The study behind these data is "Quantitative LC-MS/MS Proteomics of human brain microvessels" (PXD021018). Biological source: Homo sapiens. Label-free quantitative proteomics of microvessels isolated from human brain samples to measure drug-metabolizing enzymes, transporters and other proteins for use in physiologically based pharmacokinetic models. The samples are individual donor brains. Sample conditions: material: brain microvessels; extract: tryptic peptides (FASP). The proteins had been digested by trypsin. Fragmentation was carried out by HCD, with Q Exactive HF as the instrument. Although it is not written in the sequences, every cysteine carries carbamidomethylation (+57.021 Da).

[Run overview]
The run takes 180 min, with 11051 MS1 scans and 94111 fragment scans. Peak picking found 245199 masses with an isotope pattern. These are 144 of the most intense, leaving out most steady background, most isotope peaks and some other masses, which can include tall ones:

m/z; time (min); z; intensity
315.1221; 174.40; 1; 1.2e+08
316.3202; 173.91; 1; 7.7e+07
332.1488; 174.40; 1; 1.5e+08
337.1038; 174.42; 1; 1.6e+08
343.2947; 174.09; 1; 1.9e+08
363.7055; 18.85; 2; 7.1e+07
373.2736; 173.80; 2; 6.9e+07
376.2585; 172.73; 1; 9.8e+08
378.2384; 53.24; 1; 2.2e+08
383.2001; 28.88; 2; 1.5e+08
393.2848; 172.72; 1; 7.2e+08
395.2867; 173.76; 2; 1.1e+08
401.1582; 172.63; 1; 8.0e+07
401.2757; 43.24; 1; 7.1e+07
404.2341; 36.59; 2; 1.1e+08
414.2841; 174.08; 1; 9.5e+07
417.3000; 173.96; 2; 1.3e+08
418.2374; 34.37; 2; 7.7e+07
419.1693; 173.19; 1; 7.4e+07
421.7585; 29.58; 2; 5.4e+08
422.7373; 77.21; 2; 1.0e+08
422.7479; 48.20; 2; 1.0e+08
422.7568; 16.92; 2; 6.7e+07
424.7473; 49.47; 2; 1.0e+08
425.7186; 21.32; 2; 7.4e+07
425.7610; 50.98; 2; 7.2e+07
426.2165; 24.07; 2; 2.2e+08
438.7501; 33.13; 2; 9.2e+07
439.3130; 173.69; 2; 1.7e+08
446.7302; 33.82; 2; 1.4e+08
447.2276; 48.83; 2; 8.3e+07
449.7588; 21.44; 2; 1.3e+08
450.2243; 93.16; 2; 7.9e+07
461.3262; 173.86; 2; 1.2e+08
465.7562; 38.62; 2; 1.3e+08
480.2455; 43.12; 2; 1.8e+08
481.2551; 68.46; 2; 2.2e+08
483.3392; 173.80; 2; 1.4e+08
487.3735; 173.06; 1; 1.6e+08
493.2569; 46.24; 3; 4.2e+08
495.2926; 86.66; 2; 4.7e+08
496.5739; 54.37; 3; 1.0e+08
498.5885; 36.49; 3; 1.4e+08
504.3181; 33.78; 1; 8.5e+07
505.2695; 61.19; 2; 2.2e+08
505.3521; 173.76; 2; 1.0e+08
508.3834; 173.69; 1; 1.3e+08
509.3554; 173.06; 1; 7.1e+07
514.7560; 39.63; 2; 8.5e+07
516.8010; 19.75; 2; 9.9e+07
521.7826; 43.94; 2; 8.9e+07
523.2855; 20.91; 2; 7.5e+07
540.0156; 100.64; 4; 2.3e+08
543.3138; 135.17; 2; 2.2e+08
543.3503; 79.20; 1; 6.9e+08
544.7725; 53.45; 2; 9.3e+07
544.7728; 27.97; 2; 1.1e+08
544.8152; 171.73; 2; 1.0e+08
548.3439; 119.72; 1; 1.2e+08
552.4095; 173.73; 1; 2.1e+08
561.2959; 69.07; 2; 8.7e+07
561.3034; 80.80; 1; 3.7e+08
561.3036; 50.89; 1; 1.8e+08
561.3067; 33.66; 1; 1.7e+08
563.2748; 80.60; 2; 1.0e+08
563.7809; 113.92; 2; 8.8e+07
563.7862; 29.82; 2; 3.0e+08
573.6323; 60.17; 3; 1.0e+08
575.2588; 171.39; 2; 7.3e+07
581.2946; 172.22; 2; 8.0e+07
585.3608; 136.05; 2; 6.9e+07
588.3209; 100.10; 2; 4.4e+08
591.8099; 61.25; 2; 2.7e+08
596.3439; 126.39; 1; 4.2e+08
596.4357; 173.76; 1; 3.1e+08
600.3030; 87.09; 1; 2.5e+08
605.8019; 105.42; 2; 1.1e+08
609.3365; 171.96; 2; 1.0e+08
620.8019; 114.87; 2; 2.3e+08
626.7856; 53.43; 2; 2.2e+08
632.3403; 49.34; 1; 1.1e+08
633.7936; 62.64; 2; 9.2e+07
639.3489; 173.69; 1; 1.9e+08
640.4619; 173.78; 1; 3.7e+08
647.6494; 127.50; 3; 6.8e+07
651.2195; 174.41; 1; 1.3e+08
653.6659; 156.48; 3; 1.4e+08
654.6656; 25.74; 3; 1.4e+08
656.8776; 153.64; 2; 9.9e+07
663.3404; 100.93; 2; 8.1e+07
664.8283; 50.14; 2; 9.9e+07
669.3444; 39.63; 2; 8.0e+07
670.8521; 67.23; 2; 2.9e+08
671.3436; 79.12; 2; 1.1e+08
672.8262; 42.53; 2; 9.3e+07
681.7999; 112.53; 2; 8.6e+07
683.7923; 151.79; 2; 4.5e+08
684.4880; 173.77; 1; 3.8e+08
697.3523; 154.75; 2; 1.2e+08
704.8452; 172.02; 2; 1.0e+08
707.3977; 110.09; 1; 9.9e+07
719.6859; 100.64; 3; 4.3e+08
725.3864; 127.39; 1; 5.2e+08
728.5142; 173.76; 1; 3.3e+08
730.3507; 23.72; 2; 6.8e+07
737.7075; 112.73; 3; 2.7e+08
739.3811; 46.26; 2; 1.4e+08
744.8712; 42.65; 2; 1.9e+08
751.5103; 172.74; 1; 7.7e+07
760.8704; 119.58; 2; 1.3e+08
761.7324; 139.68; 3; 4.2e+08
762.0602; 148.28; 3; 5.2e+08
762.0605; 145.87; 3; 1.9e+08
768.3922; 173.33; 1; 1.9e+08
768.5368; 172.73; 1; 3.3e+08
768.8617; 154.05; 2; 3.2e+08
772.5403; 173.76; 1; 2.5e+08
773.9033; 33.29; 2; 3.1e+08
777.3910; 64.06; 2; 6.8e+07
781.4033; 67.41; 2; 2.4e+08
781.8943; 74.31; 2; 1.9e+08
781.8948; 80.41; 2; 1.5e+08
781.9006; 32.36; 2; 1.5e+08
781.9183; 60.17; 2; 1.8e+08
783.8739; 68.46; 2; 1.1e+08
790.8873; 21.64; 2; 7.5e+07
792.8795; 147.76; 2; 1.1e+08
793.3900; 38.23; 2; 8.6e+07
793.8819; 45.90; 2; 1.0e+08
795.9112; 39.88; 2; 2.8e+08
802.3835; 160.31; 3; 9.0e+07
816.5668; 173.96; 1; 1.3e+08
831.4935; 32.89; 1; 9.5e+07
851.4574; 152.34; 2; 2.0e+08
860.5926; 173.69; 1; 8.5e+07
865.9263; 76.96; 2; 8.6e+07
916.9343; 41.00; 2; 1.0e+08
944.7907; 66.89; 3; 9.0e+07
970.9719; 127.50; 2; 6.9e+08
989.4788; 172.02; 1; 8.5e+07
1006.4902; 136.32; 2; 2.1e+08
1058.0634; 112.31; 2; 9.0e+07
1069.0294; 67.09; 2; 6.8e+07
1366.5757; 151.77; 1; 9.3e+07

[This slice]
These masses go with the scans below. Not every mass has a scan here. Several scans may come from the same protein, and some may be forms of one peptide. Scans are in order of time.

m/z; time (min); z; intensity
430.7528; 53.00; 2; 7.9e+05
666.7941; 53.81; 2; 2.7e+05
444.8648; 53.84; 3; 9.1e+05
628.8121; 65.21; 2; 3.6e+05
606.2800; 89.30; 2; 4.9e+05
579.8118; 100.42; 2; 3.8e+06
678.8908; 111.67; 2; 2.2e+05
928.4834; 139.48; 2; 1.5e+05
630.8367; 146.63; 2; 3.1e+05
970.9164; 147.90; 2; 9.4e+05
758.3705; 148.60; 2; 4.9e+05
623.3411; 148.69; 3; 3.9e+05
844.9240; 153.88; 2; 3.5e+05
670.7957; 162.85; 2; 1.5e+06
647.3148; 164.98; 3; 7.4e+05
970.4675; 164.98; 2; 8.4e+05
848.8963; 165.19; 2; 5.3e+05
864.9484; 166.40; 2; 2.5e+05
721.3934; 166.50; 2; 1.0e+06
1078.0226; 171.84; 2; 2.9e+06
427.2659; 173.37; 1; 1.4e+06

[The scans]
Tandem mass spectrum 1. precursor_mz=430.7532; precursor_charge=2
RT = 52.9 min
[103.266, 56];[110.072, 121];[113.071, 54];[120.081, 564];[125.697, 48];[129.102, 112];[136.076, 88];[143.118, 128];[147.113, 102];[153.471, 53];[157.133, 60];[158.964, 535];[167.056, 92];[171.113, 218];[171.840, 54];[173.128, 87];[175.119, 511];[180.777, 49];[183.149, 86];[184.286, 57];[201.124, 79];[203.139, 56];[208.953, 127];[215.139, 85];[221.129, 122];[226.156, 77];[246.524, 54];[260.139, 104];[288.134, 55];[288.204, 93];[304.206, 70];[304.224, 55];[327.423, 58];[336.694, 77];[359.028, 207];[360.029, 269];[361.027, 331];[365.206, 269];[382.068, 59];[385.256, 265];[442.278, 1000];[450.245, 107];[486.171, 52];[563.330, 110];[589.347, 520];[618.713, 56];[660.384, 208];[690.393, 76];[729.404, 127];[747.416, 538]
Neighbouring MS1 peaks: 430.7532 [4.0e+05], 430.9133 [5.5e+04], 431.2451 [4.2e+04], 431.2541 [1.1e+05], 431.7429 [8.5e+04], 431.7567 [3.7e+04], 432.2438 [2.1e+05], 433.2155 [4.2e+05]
Fragment annotation: 175.119 -> y1 +R, 288.204 -> y2 +L, 385.256 -> y3 +P, 442.278 -> y4 +G, 589.347 -> y5 +F, 690.393 -> y6 +T, 747.416 -> y7 +G, 171.113 -> b2 +LG, 336.694 -> y6-H2O(2+), 729.404 -> y7-H2O, 365.206 -> y7-H2O(2+), 143.118 -> a2, 120.081 -> Imm-F
Best match: LGTFGPLR
Confidence: very high, 99%
Source protein: Rho family-interacting cell polarization regulator 1 (RIPOR1, Q6ZS17)

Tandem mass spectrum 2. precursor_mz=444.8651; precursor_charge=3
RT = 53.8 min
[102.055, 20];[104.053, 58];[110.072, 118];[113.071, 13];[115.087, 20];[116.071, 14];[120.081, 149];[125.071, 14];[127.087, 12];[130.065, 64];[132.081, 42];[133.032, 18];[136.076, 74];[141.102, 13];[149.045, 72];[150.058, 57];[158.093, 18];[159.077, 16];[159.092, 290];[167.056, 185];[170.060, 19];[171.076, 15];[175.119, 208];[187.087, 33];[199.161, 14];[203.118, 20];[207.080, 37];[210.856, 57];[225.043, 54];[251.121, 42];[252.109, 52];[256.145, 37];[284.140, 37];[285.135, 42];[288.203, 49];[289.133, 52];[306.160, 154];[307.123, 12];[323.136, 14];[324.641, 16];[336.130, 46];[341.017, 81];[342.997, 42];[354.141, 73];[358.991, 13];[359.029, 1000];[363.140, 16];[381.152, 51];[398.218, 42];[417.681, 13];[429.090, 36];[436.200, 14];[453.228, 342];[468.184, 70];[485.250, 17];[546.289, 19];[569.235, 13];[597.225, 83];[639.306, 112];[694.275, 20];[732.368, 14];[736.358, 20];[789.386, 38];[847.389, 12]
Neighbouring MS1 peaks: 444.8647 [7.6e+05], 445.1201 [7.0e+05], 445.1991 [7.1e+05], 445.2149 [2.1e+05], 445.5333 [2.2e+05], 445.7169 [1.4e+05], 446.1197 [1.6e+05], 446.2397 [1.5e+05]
Fragment annotation: 175.119 -> y1 +R, 306.160 -> y2 +M, 453.228 -> y3 +F, 639.306 -> y4 +W, 736.358 -> y5 +P, 354.141 -> b3 +SEH, 468.184 -> b4 +N, 597.225 -> b5 +E, 694.275 -> b6 +P, 158.093 -> y1-NH3, 289.133 -> y2-NH3, 436.200 -> y3-NH3, 847.389 -> y6-H2O, 336.130 -> b3-H2O, 569.235 -> a5, 252.109 -> int HN, 256.145 -> int PW-CO, 284.140 -> int PW, 363.140 -> int EHN-H2O, 381.152 -> int EHN, 102.055 -> Imm-E, 104.053 -> Imm-M, 110.072 -> Imm-H, 120.081 -> Imm-F, 159.092 -> Imm-W
Best match: SEHNEPWFMR
Confidence: very high, 99%
Source protein: Ganglioside-induced differentiation-associated protein 1 (GDAP1, Q8TB36)

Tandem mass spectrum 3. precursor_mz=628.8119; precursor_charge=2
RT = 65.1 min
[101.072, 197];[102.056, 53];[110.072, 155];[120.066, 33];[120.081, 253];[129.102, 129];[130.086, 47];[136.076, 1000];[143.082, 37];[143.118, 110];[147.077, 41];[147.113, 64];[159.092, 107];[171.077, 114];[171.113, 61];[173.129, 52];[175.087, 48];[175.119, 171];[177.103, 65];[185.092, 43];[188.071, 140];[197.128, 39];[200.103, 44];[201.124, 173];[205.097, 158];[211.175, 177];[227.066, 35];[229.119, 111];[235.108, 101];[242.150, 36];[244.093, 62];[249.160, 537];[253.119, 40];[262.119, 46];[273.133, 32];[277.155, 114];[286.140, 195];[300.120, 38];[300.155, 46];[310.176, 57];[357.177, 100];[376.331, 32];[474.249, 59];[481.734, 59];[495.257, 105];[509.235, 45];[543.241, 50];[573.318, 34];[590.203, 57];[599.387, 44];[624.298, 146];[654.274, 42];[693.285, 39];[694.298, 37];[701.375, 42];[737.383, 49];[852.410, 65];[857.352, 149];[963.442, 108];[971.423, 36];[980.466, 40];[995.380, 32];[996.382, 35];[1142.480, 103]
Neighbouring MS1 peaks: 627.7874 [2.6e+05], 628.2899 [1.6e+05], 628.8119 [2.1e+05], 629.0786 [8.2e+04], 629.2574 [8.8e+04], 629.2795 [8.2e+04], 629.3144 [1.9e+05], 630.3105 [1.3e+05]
Fragment annotation: 147.113 -> y1 +K, 310.176 -> y2 +Y, 495.257 -> y4 +NA, 624.298 -> y5 +E, 737.383 -> y6 +I, 852.410 -> y7 +D, 980.466 -> y8 +Q, 277.155 -> b2 +YL, 129.102 -> y1-H2O, 130.086 -> y1-NH3, 963.442 -> y8-NH3, 481.734 -> y8-H2O(2+), 249.160 -> a2, 357.177 -> int LQD, 101.072 -> Imm-Q, 102.056 -> Imm-E, 136.076 -> Imm-Y
Best match: YLQDIENAYK
Confidence: very high, 99%
Source protein: NADH dehydrogenase [ubiquinone] 1 alpha subcomplex subunit 10, mitochondrial (NDUFA10, O95299)

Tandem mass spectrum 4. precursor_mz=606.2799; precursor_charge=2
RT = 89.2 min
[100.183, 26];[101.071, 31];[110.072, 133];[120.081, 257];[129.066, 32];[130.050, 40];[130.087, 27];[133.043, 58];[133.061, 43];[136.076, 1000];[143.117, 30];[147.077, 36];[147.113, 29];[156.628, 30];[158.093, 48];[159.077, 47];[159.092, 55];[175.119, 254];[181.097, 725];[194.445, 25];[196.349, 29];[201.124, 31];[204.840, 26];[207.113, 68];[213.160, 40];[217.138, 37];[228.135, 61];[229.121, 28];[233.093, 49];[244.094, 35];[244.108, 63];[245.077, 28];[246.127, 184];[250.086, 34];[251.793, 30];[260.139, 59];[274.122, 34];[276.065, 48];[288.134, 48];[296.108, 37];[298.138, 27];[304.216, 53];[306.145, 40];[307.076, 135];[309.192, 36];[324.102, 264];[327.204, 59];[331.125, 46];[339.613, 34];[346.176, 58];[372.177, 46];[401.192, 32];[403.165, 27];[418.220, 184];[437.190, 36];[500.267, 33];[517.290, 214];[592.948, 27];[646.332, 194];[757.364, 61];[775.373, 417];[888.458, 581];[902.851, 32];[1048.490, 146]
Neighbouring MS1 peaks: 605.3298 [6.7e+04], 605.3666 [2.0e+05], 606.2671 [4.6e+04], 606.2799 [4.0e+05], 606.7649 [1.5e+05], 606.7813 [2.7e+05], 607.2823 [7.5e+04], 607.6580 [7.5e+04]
Fragment annotation: 175.119 -> y1 +R, 418.220 -> y3 +GW, 517.290 -> y4 +V, 646.332 -> y5 +E, 775.373 -> y6 +E, 888.458 -> y7 +L, 1048.490 -> y8 +C, 324.102 -> b2 +YC, 437.190 -> b3 +L, 158.093 -> y1-NH3, 401.192 -> y3-NH3, 500.267 -> y4-NH3, 757.364 -> y6-H2O, 296.108 -> a2, 201.124 -> int EV-CO, 229.121 -> int EV, 244.108 -> int GW, 246.127 -> int CL-CO, 274.122 -> int CL, 372.177 -> int LEE, 403.165 -> int CLE, 133.043 -> Imm-C(cam), 136.076 -> Imm-Y, 159.092 -> Imm-W
Best match: YCLEEVGWR
Confidence: very high, 99%
Source protein: Vitamin K-dependent protein C (PROC, P04070)

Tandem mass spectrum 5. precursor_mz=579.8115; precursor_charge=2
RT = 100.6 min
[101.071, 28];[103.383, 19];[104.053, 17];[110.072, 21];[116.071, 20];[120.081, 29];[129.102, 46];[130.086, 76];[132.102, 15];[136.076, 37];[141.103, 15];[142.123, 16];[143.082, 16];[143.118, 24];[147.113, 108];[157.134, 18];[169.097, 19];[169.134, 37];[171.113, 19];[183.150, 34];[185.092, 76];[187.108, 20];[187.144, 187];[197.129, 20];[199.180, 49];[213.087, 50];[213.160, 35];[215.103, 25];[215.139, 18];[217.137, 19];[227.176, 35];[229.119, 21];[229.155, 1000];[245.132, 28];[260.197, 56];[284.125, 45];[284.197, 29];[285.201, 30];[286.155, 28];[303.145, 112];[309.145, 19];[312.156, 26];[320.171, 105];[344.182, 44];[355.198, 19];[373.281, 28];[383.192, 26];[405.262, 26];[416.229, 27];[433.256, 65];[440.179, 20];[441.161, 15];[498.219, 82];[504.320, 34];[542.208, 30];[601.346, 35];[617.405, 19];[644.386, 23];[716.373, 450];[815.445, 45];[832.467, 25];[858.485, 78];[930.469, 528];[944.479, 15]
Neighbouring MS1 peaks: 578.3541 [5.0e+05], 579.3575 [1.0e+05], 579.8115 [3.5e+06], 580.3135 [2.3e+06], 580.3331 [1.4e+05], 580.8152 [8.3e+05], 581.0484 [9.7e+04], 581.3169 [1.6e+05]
Fragment annotation: 132.102 -> y1 +L, 229.155 -> y2 +P, 344.182 -> y3 +D, 320.171 -> b2 +YR, 433.256 -> b3 +I, 601.346 -> b5 +PA, 716.373 -> b6 +D, 815.445 -> b7 +V, 930.469 -> b8 +D, 303.145 -> b2-NH3, 416.229 -> b3-NH3, 405.262 -> a3, 141.103 -> int PA-CO, 169.097 -> int PA, 185.092 -> int DP-CO, 187.108 -> int DV-CO, 213.087 -> int DP, 215.103 -> int DV, 284.125 -> int PAD, 312.156 -> int VDP, 383.192 -> int PADV, 498.219 -> int PADVD, 136.076 -> Imm-Y
Best match: YRIPADVDPL
Confidence: very high, 99%
Source protein: Alpha-crystallin B chain (CRYAB, P02511)

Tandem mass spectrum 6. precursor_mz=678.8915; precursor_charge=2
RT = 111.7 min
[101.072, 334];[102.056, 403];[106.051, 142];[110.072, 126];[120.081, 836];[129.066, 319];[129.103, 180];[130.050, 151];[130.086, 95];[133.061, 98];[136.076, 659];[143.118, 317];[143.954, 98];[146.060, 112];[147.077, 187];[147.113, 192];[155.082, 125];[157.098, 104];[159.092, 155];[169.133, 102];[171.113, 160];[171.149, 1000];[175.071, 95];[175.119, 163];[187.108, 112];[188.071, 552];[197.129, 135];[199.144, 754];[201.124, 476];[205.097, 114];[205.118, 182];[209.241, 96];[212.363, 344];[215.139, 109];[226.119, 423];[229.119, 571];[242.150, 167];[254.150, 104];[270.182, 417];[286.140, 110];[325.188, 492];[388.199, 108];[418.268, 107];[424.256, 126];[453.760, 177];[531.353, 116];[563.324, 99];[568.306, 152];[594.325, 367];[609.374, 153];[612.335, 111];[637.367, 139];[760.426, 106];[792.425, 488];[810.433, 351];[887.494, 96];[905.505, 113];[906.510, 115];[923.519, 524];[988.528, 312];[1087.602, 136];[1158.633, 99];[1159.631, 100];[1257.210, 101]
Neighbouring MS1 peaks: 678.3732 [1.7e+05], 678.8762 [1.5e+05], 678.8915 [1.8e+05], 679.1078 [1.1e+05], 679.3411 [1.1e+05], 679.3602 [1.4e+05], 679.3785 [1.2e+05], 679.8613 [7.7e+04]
Fragment annotation: 147.113 -> y1 +K, 418.268 -> y4 +GTI, 531.353 -> y5 +L, 760.426 -> y7 +ND, 988.528 -> y9 +DI, 1087.602 -> y10 +V, 1158.633 -> y11 +A, 199.144 -> b2 +VV, 270.182 -> b3 +A, 129.103 -> y1-H2O, 130.086 -> y1-NH3, 171.149 -> a2, 286.140 -> int AVD, 1159.631 -> y11 isotope
Best match: VVAVDINDLGTIK
Confidence: very high, 99%
Source protein: Rho family-interacting cell polarization regulator 1 (RIPOR1, Q6ZS17) (or a close relative)

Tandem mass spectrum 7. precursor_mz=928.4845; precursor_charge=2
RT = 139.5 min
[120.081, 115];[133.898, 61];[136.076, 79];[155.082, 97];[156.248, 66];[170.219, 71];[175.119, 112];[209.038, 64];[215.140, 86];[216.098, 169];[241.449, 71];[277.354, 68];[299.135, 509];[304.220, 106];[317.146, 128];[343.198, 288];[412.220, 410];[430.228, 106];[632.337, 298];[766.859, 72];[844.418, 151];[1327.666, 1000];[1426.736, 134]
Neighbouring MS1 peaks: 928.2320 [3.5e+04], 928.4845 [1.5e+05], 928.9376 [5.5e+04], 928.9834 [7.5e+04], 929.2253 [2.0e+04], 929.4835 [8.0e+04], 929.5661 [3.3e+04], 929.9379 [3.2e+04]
Fragment annotation: 175.119 -> y1 +R, 632.337 -> y6, 844.418 -> y8 +PD, 1327.666 -> y12, 1426.736 -> y13 +V, 216.098 -> b2 +SQ, 317.146 -> b3 +T, 430.228 -> b4 +I, 299.135 -> b3-H2O, 412.220 -> b4-H2O, 215.140 -> int TI, 343.198 -> int QTI
Best match: SQTIVPICLPDSGLAER
Confidence: high, 90%
Source protein: Vitamin K-dependent protein C (PROC, P04070)

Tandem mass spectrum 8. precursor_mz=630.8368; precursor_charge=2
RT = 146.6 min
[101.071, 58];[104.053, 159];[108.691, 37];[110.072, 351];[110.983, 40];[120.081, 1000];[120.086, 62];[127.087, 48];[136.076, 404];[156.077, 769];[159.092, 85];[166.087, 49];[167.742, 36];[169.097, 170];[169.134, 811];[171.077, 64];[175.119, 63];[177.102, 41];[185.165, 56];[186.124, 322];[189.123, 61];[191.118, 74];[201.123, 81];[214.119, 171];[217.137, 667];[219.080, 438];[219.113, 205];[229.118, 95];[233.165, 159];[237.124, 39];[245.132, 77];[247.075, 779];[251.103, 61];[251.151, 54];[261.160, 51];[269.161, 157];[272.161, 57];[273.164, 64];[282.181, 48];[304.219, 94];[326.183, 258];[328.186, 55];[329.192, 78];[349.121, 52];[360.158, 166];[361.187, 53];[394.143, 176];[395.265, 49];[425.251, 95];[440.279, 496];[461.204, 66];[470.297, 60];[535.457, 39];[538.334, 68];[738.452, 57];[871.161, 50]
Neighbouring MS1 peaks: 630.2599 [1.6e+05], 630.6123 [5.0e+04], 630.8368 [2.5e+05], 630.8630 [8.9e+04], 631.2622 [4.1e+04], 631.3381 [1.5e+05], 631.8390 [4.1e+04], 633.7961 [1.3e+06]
Fragment annotation: 156.077 -> y1 +H, 269.161 -> y2 +I, 326.183 -> y3 +G, 425.251 -> y4 +V, 538.334 -> y5 +L, 738.452 -> y7 +SL, 245.132 -> b2 +IM, 360.158 -> b3 +D, 251.151 -> y2-H2O, 217.137 -> a2, 104.053 -> Imm-M, 110.072 -> Imm-H, 136.076 -> Imm-Y
Best match: IMDYSLLVGIH
Confidence: very high, 98%
Source protein: Phosphatidylinositol 5-phosphate 4-kinase type-2 beta (PIP4K2B, P78356) (or a close relative)

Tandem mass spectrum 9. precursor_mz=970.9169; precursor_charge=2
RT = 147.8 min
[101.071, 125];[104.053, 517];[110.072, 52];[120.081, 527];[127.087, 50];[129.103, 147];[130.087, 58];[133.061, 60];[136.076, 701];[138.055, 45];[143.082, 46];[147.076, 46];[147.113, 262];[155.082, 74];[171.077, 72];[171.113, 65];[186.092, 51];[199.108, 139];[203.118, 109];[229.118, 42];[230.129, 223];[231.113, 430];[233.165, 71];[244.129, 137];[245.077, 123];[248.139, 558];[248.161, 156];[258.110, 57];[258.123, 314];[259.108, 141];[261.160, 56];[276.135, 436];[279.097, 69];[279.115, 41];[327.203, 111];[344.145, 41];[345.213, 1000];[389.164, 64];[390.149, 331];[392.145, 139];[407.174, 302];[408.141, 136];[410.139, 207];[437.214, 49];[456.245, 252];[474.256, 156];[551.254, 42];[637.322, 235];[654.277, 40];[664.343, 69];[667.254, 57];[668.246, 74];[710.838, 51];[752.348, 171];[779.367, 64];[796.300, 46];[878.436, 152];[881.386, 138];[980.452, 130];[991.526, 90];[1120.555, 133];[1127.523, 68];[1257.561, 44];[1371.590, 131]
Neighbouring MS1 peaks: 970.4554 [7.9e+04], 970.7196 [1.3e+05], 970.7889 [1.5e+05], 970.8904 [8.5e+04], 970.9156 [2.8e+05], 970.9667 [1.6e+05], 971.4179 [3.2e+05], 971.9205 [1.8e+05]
Fragment annotation: 147.113 -> y1 +K, 248.161 -> y2 +T, 345.213 -> y3 +P, 474.256 -> y4 +E, 637.322 -> y5 +Y, 752.348 -> y6 +D, 881.386 -> y7 +E, 980.452 -> y8 +V, 1127.523 -> y9 +F, 1371.590 -> y11 +DE, 276.135 -> b2 +QF, 407.174 -> b3 +M, 129.103 -> y1-H2O, 130.087 -> y1-NH3, 327.203 -> y3-H2O, 456.245 -> y4-H2O, 258.123 -> b2-H2O, 259.108 -> b2-NH3, 389.164 -> b3-H2O, 390.149 -> b3-NH3, 667.254 -> b5-H2O, 668.246 -> b5-NH3, 796.300 -> b6-H2O, 101.071 -> a1, 248.139 -> a2, 171.113 -> int PT-CO, 199.108 -> int PT, 229.118 -> int VE, 245.077 -> int DE, 279.097 -> int YD, 279.115 -> int FM, 344.145 -> int VED, 392.145 -> int DEF, 408.141 -> int YDE, 410.139 -> int MYD, 104.053 -> Imm-M, 120.081 -> Imm-F, 136.076 -> Imm-Y
Best match: QFMYDEFVEDYEPTK
Confidence: very high, 99%
Source protein: Ras-related protein Ral-A (RALA, P11233) (or a close relative)

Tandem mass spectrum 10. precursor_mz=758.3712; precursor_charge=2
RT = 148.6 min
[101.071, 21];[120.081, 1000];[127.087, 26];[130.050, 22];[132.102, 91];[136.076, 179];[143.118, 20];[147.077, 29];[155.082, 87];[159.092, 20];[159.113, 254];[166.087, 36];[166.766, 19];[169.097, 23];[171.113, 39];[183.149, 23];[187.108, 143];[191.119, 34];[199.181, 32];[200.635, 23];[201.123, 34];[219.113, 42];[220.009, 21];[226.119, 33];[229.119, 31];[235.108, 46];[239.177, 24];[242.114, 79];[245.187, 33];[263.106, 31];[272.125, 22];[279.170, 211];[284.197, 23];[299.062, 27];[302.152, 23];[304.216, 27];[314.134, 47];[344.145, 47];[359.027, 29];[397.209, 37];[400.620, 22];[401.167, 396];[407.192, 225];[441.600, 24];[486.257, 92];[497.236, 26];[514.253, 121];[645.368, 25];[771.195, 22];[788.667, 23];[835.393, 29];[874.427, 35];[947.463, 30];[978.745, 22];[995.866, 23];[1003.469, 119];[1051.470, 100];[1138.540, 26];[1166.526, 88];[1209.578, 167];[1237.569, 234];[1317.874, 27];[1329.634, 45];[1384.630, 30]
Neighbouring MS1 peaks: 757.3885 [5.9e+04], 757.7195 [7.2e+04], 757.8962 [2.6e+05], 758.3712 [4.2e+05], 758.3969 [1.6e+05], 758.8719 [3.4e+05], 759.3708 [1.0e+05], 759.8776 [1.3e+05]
Fragment annotation: 132.102 -> y1 +L, 279.170 -> y2 +F, 1329.634 -> y11, 187.108 -> b2 +SV, 874.427 -> b8, 1003.469 -> b9 +E, 1166.526 -> b10 +Y, 1237.569 -> b11 +A, 1384.630 -> b12 +F, 169.097 -> b2-H2O, 159.113 -> a2, 1138.540 -> a10, 1209.578 -> a11, 191.119 -> int AF-CO, 201.123 -> int VT, 219.113 -> int AF, 235.108 -> int YA, 120.081 -> Imm-F, 136.076 -> Imm-Y
Best match: SVTDSIRDEYAFL
Confidence: very high, 99%
Source protein: Dynamin-1-like protein (DNM1L, O00429)

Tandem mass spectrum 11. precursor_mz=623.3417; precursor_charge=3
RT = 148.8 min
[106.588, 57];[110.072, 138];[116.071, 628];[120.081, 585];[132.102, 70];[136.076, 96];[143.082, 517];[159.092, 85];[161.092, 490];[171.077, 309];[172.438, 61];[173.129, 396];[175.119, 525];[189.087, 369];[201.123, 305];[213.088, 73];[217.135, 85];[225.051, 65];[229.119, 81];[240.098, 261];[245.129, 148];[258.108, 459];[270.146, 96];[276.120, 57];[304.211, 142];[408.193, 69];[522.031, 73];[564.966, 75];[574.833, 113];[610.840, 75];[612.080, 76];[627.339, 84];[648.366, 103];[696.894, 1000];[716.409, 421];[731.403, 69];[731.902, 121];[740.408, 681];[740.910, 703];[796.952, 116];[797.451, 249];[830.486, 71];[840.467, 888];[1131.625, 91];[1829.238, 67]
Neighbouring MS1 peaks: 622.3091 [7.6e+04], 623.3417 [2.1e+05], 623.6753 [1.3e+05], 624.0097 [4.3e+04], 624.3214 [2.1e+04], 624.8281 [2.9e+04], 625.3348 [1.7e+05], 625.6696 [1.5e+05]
Fragment annotation: 175.119 -> y1 +R, 716.409 -> y6, 574.833 -> y9(2+) +YLR, 648.366 -> y10(2+) +F, 696.894 -> y11(2+) +P, 740.408 -> y12(2+) +S, 796.952 -> y13(2+) +L, 840.467 -> y14(2+) +S, 189.087 -> b2 +ST, 276.120 -> b3 +S, 1131.625 -> y9-NH3, 731.403 -> y12-H2O(2+), 731.902 -> y12-NH3(2+), 171.077 -> b2-H2O, 258.108 -> b3-H2O, 161.092 -> a2, 173.129 -> int SL-CO, 201.123 -> int SL, 217.135 -> int PF-CO, 245.129 -> int PF, 408.193 -> int PFY, 120.081 -> Imm-F, 136.076 -> Imm-Y, 740.910 -> y12(2+) isotope
Best match: STSLSPFYLRPPSFLR
Confidence: very high, 99%
Source protein: Alpha-crystallin B chain (CRYAB, P02511)

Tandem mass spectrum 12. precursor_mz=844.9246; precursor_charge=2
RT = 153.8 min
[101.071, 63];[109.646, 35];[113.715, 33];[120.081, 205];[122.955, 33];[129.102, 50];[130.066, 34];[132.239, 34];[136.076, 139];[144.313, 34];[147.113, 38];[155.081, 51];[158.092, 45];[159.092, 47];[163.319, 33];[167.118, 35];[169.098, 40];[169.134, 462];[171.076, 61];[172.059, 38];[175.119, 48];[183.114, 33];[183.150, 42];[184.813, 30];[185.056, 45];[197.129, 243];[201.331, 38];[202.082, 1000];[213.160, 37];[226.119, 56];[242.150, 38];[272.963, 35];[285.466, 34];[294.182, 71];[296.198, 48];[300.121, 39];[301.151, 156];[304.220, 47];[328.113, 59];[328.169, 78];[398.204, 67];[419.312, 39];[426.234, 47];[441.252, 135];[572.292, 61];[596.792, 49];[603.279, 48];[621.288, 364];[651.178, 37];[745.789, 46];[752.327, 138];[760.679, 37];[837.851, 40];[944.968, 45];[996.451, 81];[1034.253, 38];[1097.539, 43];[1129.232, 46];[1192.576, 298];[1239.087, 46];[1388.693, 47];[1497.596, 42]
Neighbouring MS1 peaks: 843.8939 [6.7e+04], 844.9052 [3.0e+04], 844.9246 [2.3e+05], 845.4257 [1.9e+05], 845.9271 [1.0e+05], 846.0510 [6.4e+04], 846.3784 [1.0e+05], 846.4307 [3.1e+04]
Fragment annotation: 147.113 -> y1 +K, 294.182 -> y2 +F, 621.288 -> y5 +PDD, 752.327 -> y6 +M, 996.451 -> y8 +ML, 1192.576 -> y10 +PV, 596.792 -> y10(2+), 1388.693 -> y12 +PV, 202.082 -> b2 +SN, 301.151 -> b3 +V, 398.204 -> b4 +P, 129.102 -> y1-H2O, 603.279 -> y5-H2O, 185.056 -> b2-NH3, 169.134 -> int VP-CO, 197.129 -> int VP, 296.198 -> int VPV, 328.113 -> int PDD, 328.169 -> int PVM, 441.252 -> int PVML, 572.292 -> int PVMLM, 120.081 -> Imm-F
Best match: SNVPVPVMLMPDDFK
Confidence: very high, 99%
Source protein: Phosphatidylinositol 5-phosphate 4-kinase type-2 beta (PIP4K2B, P78356)

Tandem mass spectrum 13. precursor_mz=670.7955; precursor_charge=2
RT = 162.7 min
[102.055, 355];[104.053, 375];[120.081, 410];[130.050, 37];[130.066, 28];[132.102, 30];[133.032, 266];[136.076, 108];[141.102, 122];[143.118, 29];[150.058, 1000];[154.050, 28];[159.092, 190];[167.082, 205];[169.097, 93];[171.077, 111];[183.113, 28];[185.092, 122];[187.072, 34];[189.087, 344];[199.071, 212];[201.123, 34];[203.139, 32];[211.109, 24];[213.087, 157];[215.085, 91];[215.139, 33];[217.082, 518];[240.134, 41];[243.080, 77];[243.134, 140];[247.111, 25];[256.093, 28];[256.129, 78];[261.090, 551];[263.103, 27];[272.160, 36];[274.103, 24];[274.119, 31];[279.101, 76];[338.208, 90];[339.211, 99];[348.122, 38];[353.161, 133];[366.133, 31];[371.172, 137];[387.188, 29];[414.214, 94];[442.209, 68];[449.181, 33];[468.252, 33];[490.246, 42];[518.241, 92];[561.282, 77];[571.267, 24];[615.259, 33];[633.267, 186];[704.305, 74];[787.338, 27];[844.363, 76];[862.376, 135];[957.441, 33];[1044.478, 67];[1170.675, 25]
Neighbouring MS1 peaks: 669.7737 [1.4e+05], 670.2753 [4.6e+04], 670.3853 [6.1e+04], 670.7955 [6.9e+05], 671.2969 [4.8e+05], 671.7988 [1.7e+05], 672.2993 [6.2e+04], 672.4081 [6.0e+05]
Fragment annotation: 150.058 -> y1 +M, 279.101 -> y2 +E, 366.133 -> y3 +S, 169.097 -> b2 +AP, 256.129 -> b3 +S, 442.209 -> b4 +W, 704.305 -> b6 +FD, 862.376 -> b8 +TG, 261.090 -> y2-H2O, 348.122 -> y3-H2O, 571.267 -> b5-H2O, 787.338 -> b7-H2O, 844.363 -> b8-H2O, 957.441 -> b9-H2O, 1044.478 -> b10-H2O, 141.102 -> a2, 414.214 -> a4, 167.082 -> int PS-H2O, 183.113 -> int LS-H2O, 185.092 -> int PS, 189.087 -> int DT-CO, 199.071 -> int DT-H2O, 201.123 -> int LS, 217.082 -> int DT, 256.093 -> int DTG-H2O, 263.103 -> int FD, 272.160 -> int TGL, 274.103 -> int DTG, 274.119 -> int SW, 353.161 -> int PSW-H2O, 371.172 -> int PSW, 387.188 -> int DTGL, 449.181 -> int WFD, 518.241 -> int PSWF, 633.267 -> int PSWFD, 102.055 -> Imm-E, 104.053 -> Imm-M, 120.081 -> Imm-F, 159.092 -> Imm-W
Best match: APSWFDTGLSEM
Confidence: very high, 99%
Source protein: Alpha-crystallin B chain (CRYAB, P02511)

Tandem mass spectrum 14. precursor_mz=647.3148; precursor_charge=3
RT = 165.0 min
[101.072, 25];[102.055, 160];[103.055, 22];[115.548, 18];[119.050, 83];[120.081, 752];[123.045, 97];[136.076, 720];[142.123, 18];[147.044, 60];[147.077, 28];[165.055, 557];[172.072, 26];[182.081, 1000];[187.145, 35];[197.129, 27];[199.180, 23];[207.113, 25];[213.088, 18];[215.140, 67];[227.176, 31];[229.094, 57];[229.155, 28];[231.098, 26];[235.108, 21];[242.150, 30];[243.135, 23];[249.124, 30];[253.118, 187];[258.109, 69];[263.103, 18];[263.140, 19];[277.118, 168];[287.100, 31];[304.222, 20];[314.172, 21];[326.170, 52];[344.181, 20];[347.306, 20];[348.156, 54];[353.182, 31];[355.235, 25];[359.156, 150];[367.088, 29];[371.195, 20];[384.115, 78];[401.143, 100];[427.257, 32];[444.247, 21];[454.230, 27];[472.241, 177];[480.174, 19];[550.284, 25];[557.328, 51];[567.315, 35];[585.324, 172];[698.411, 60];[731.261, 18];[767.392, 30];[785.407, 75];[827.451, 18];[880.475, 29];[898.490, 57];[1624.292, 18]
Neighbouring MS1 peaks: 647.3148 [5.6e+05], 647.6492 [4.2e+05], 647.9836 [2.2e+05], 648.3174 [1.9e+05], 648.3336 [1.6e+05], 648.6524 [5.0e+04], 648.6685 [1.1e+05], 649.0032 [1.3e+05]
Fragment annotation: 182.081 -> y1 +Y, 253.118 -> y2 +A, 215.140 -> b2 +IT, 344.181 -> b3 +E, 472.241 -> b4 +Q, 585.324 -> b5 +L, 698.411 -> b6 +I, 827.451 -> b7 +E, 898.490 -> b8 +A, 235.108 -> y2-H2O, 197.129 -> b2-H2O, 326.170 -> b3-H2O, 454.230 -> b4-H2O, 567.315 -> b5-H2O, 880.475 -> b8-H2O, 187.145 -> a2, 444.247 -> a4, 557.328 -> a5, 172.072 -> int NG, 199.180 -> int LI-CO, 213.088 -> int TE-H2O, 227.176 -> int LI, 229.094 -> int NN, 231.098 -> int TE, 242.150 -> int QL, 243.135 -> int IE, 249.124 -> int FE-CO, 258.109 -> int EQ, 263.103 -> int DF, 277.118 -> int FE, 287.100 -> int NGD, 314.172 -> int IEA, 348.156 -> int FEA, 353.182 -> int EQL-H2O, 355.235 -> int QLI, 359.156 -> int TEQ, 371.195 -> int EQL, 401.143 -> int NNGD, 427.257 -> int LIEA, 101.072 -> Imm-Q, 102.055 -> Imm-E, 120.081 -> Imm-F, 136.076 -> Imm-Y
Best match: ITEQLIEAINNGDFEAY
Confidence: very high, 99%
Source protein: Calcium/calmodulin-dependent protein kinase type II subunit gamma (CAMK2G, Q13555)

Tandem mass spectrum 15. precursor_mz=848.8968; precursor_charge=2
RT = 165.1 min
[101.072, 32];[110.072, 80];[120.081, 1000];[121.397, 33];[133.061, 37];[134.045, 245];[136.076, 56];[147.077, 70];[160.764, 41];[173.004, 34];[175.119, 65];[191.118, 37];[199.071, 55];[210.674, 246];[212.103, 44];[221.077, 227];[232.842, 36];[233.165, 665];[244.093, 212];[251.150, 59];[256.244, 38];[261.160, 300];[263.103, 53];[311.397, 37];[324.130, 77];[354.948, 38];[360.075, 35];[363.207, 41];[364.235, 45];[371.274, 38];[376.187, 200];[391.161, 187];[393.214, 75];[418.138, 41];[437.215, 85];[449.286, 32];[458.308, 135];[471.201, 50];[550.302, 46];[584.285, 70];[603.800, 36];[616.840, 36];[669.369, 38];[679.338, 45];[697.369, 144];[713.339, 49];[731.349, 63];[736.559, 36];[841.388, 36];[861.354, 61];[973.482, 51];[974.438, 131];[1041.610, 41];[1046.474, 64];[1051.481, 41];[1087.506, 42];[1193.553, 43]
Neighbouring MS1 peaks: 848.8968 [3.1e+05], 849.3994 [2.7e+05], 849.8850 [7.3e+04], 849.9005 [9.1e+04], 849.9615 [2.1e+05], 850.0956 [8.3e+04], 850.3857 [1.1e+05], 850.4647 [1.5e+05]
Fragment annotation: 134.045 -> y1 +D, 221.077 -> y2 +S, 1046.474 -> y9, 1193.553 -> y10 +F, 261.160 -> b2 +LF, 376.187 -> b3 +D, 233.165 -> a2, 244.093 -> int DQ, 251.150 -> int HL, 263.103 -> int FD, 324.130 -> int GEH, 364.235 -> int HLL, 391.161 -> int FDQ, 437.215 -> int GEHL, 471.201 -> int FGEH, 101.072 -> Imm-Q, 110.072 -> Imm-H, 120.081 -> Imm-F
Best match: LFDQFFGEHLLESD
Confidence: very high, 99%
Source protein: Alpha-crystallin B chain (CRYAB, P02511)

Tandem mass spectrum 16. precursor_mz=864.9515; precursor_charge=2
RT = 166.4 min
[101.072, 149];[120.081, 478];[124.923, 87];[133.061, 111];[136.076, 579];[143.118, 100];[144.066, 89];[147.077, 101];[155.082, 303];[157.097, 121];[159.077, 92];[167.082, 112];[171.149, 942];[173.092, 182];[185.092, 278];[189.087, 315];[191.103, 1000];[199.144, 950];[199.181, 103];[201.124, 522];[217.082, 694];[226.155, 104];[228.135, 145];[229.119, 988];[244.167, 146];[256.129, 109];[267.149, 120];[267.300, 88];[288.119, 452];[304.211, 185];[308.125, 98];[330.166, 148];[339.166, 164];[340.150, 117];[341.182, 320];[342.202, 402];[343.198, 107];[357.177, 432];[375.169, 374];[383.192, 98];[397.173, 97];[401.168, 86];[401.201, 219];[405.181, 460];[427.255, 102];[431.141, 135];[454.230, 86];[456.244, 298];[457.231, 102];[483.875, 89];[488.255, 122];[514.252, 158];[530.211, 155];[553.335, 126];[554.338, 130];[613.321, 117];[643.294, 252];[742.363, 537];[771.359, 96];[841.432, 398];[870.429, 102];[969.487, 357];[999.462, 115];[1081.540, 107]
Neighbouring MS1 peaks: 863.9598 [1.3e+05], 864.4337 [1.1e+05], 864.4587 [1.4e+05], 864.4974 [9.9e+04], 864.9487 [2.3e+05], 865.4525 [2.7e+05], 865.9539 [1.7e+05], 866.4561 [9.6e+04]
Fragment annotation: 191.103 -> y2 +TA, 199.144 -> b2 +VV, 427.255 -> b4 +LD, 613.321 -> b6 +GE, 742.363 -> b7 +E, 841.432 -> b8 +V, 969.487 -> b9 +Q, 173.092 -> y2-H2O, 288.119 -> y3-H2O, 401.201 -> y4-H2O, 171.149 -> a2, 330.166 -> int LDT, 339.166 -> int EVQ-H2O, 342.202 -> int IDI, 357.177 -> int EVQ, 431.141 -> int DGEE, 456.244 -> int VQID, 457.231 -> int DILD, 101.072 -> Imm-Q
Best match: VVLDGEEVQIDILDTA
Confidence: high, 90%
Source protein: Ras-related protein Ral-A (RALA, P11233) (or a close relative)

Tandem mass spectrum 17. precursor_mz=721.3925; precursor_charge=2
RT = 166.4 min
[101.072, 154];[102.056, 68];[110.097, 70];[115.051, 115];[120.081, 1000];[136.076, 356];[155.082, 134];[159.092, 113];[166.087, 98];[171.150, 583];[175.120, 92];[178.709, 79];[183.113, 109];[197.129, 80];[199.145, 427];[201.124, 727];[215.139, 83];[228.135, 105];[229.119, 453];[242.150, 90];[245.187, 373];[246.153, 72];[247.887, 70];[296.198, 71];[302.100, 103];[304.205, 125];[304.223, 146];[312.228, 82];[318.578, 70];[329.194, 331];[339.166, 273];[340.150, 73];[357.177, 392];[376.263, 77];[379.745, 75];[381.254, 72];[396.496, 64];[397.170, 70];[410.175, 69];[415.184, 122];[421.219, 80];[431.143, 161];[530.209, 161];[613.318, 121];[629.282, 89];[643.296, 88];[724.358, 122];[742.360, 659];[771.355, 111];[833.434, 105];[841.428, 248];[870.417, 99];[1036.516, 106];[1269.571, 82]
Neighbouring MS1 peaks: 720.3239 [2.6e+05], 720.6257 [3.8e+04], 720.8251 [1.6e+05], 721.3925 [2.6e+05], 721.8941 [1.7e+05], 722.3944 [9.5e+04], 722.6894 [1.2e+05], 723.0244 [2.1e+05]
Compared with scan 16, this peptide measures about 287.12 Da lighter. The peaks in common include that scan's b2, b6, b7 and b8.
Fragment annotation: 245.187 -> y2 +IL, 199.145 -> b2 +VV, 312.228 -> b3 +L, 613.318 -> b6 +DGE, 742.360 -> b7 +E, 841.428 -> b8 +V, 724.358 -> b7-H2O, 171.150 -> a2, 302.100 -> int DGE, 339.166 -> int EVQ-H2O, 357.177 -> int EVQ, 415.184 -> int LDGE, 431.143 -> int DGEE, 101.072 -> Imm-Q, 102.056 -> Imm-E
Best match: VVLDGEEVQIDIL
Confidence: very high, 99%
Source protein: Ras-related protein Ral-A (RALA, P11233) (or a close relative)

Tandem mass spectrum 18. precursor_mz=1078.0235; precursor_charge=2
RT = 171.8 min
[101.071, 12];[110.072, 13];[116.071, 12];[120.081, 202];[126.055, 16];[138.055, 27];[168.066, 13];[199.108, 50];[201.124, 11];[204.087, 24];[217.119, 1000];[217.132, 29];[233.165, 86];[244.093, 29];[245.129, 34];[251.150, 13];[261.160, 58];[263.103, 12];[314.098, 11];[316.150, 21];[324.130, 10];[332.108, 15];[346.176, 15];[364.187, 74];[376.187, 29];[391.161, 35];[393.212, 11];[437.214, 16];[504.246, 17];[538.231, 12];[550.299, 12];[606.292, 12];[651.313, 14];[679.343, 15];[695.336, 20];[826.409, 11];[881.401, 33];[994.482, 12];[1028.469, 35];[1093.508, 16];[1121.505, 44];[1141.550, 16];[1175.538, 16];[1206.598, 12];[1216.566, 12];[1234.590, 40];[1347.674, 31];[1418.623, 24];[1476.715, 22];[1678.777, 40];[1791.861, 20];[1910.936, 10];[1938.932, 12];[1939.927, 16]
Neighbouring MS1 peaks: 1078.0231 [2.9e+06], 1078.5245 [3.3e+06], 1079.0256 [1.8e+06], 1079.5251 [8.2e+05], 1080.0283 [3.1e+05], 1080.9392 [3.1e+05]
Fragment annotation: 217.119 -> y2 +PT, 364.187 -> y3 +F, 826.409 -> y14(2+), 261.160 -> b2 +LF, 376.187 -> b3 +D, 504.246 -> b4 +Q, 651.313 -> b5 +F, 1121.505 -> b9, 1234.590 -> b10 +L, 1347.674 -> b11 +L, 1476.715 -> b12 +E, 1678.777 -> b14 +SD, 1791.861 -> b15 +L, 1938.932 -> b16 +F, 199.108 -> y2-H2O, 346.176 -> y3-H2O, 233.165 -> a2, 1093.508 -> a9, 1206.598 -> a10, 1910.936 -> a16, 217.132 -> int FP-CO, 244.093 -> int DQ, 245.129 -> int FP, 251.150 -> int HL, 263.103 -> int FD, 314.098 -> int ESD-H2O, 316.150 -> int SDL, 324.130 -> int GEH, 332.108 -> int ESD, 391.161 -> int FDQ, 437.214 -> int GEHL, 538.231 -> int FDQF, 101.071 -> Imm-Q, 110.072 -> Imm-H, 120.081 -> Imm-F, 1939.927 -> b16 isotope
Best match: LFDQFFGEHLLESDLFPT
Confidence: very high, 99%
Source protein: Alpha-crystallin B chain (CRYAB, P02511)

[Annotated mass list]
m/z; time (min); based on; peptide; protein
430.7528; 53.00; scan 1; LGTFGPLR; RIPOR1
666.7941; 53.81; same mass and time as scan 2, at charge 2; SEHNEPWFMR; GDAP1
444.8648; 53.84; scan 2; SEHNEPWFMR; GDAP1
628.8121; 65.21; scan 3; YLQDIENAYK; NDUFA10
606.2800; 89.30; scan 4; YCLEEVGWR; PROC
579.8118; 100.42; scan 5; YRIPADVDPL; CRYAB
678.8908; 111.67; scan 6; VVAVDINDLGTIK; RIPOR1 (or a close relative)
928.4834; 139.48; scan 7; SQTIVPICLPDSGLAER; PROC
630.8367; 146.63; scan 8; IMDYSLLVGIH; PIP4K2B (or a close relative)
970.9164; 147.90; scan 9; QFMYDEFVEDYEPTK; RALA (or a close relative)
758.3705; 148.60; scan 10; SVTDSIRDEYAFL; DNM1L
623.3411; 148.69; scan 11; STSLSPFYLRPPSFLR; CRYAB
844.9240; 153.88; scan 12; SNVPVPVMLMPDDFK; PIP4K2B
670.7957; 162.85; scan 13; APSWFDTGLSEM; CRYAB
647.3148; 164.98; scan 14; ITEQLIEAINNGDFEAY; CAMK2G
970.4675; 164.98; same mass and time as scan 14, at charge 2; ITEQLIEAINNGDFEAY; CAMK2G
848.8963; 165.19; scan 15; LFDQFFGEHLLESD; CRYAB
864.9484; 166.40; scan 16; VVLDGEEVQIDILDTA; RALA (or a close relative)
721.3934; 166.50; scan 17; VVLDGEEVQIDIL; RALA (or a close relative)
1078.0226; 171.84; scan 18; LFDQFFGEHLLESDLFPT; CRYAB
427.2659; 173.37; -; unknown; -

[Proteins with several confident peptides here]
- Scans 1 and 6: 2 peptides of Rho family-interacting cell polarization regulator 1 (RIPOR1, Q6ZS17). These scans cover residues 301-313 and 917-924 of its 1223 residues. 1 of the peptides could also come from a close relative.
- Scans 4 and 7: 2 peptides of Vitamin K-dependent protein C (PROC, P04070). These scans cover residues 150-158 and 312-328 of its 461 residues.
- Scans 5, 11, 13, 15 and 18: 5 peptides of Alpha-crystallin B chain (CRYAB, P02511). These scans cover residues 23-68 and 122-131 of its 175 residues.
- Scans 8 and 12: 2 peptides of Phosphatidylinositol 5-phosphate 4-kinase type-2 beta (PIP4K2B, P78356). These scans cover residues 58-72 and 276-286 of its 416 residues. 1 of the peptides could also come from a close relative.
- Scans 9, 16 and 17: 3 peptides of Ras-related protein Ral-A (RALA, P11233). These scans cover residues 33-47 and 55-70 of its 206 residues. Each could also come from a close relative.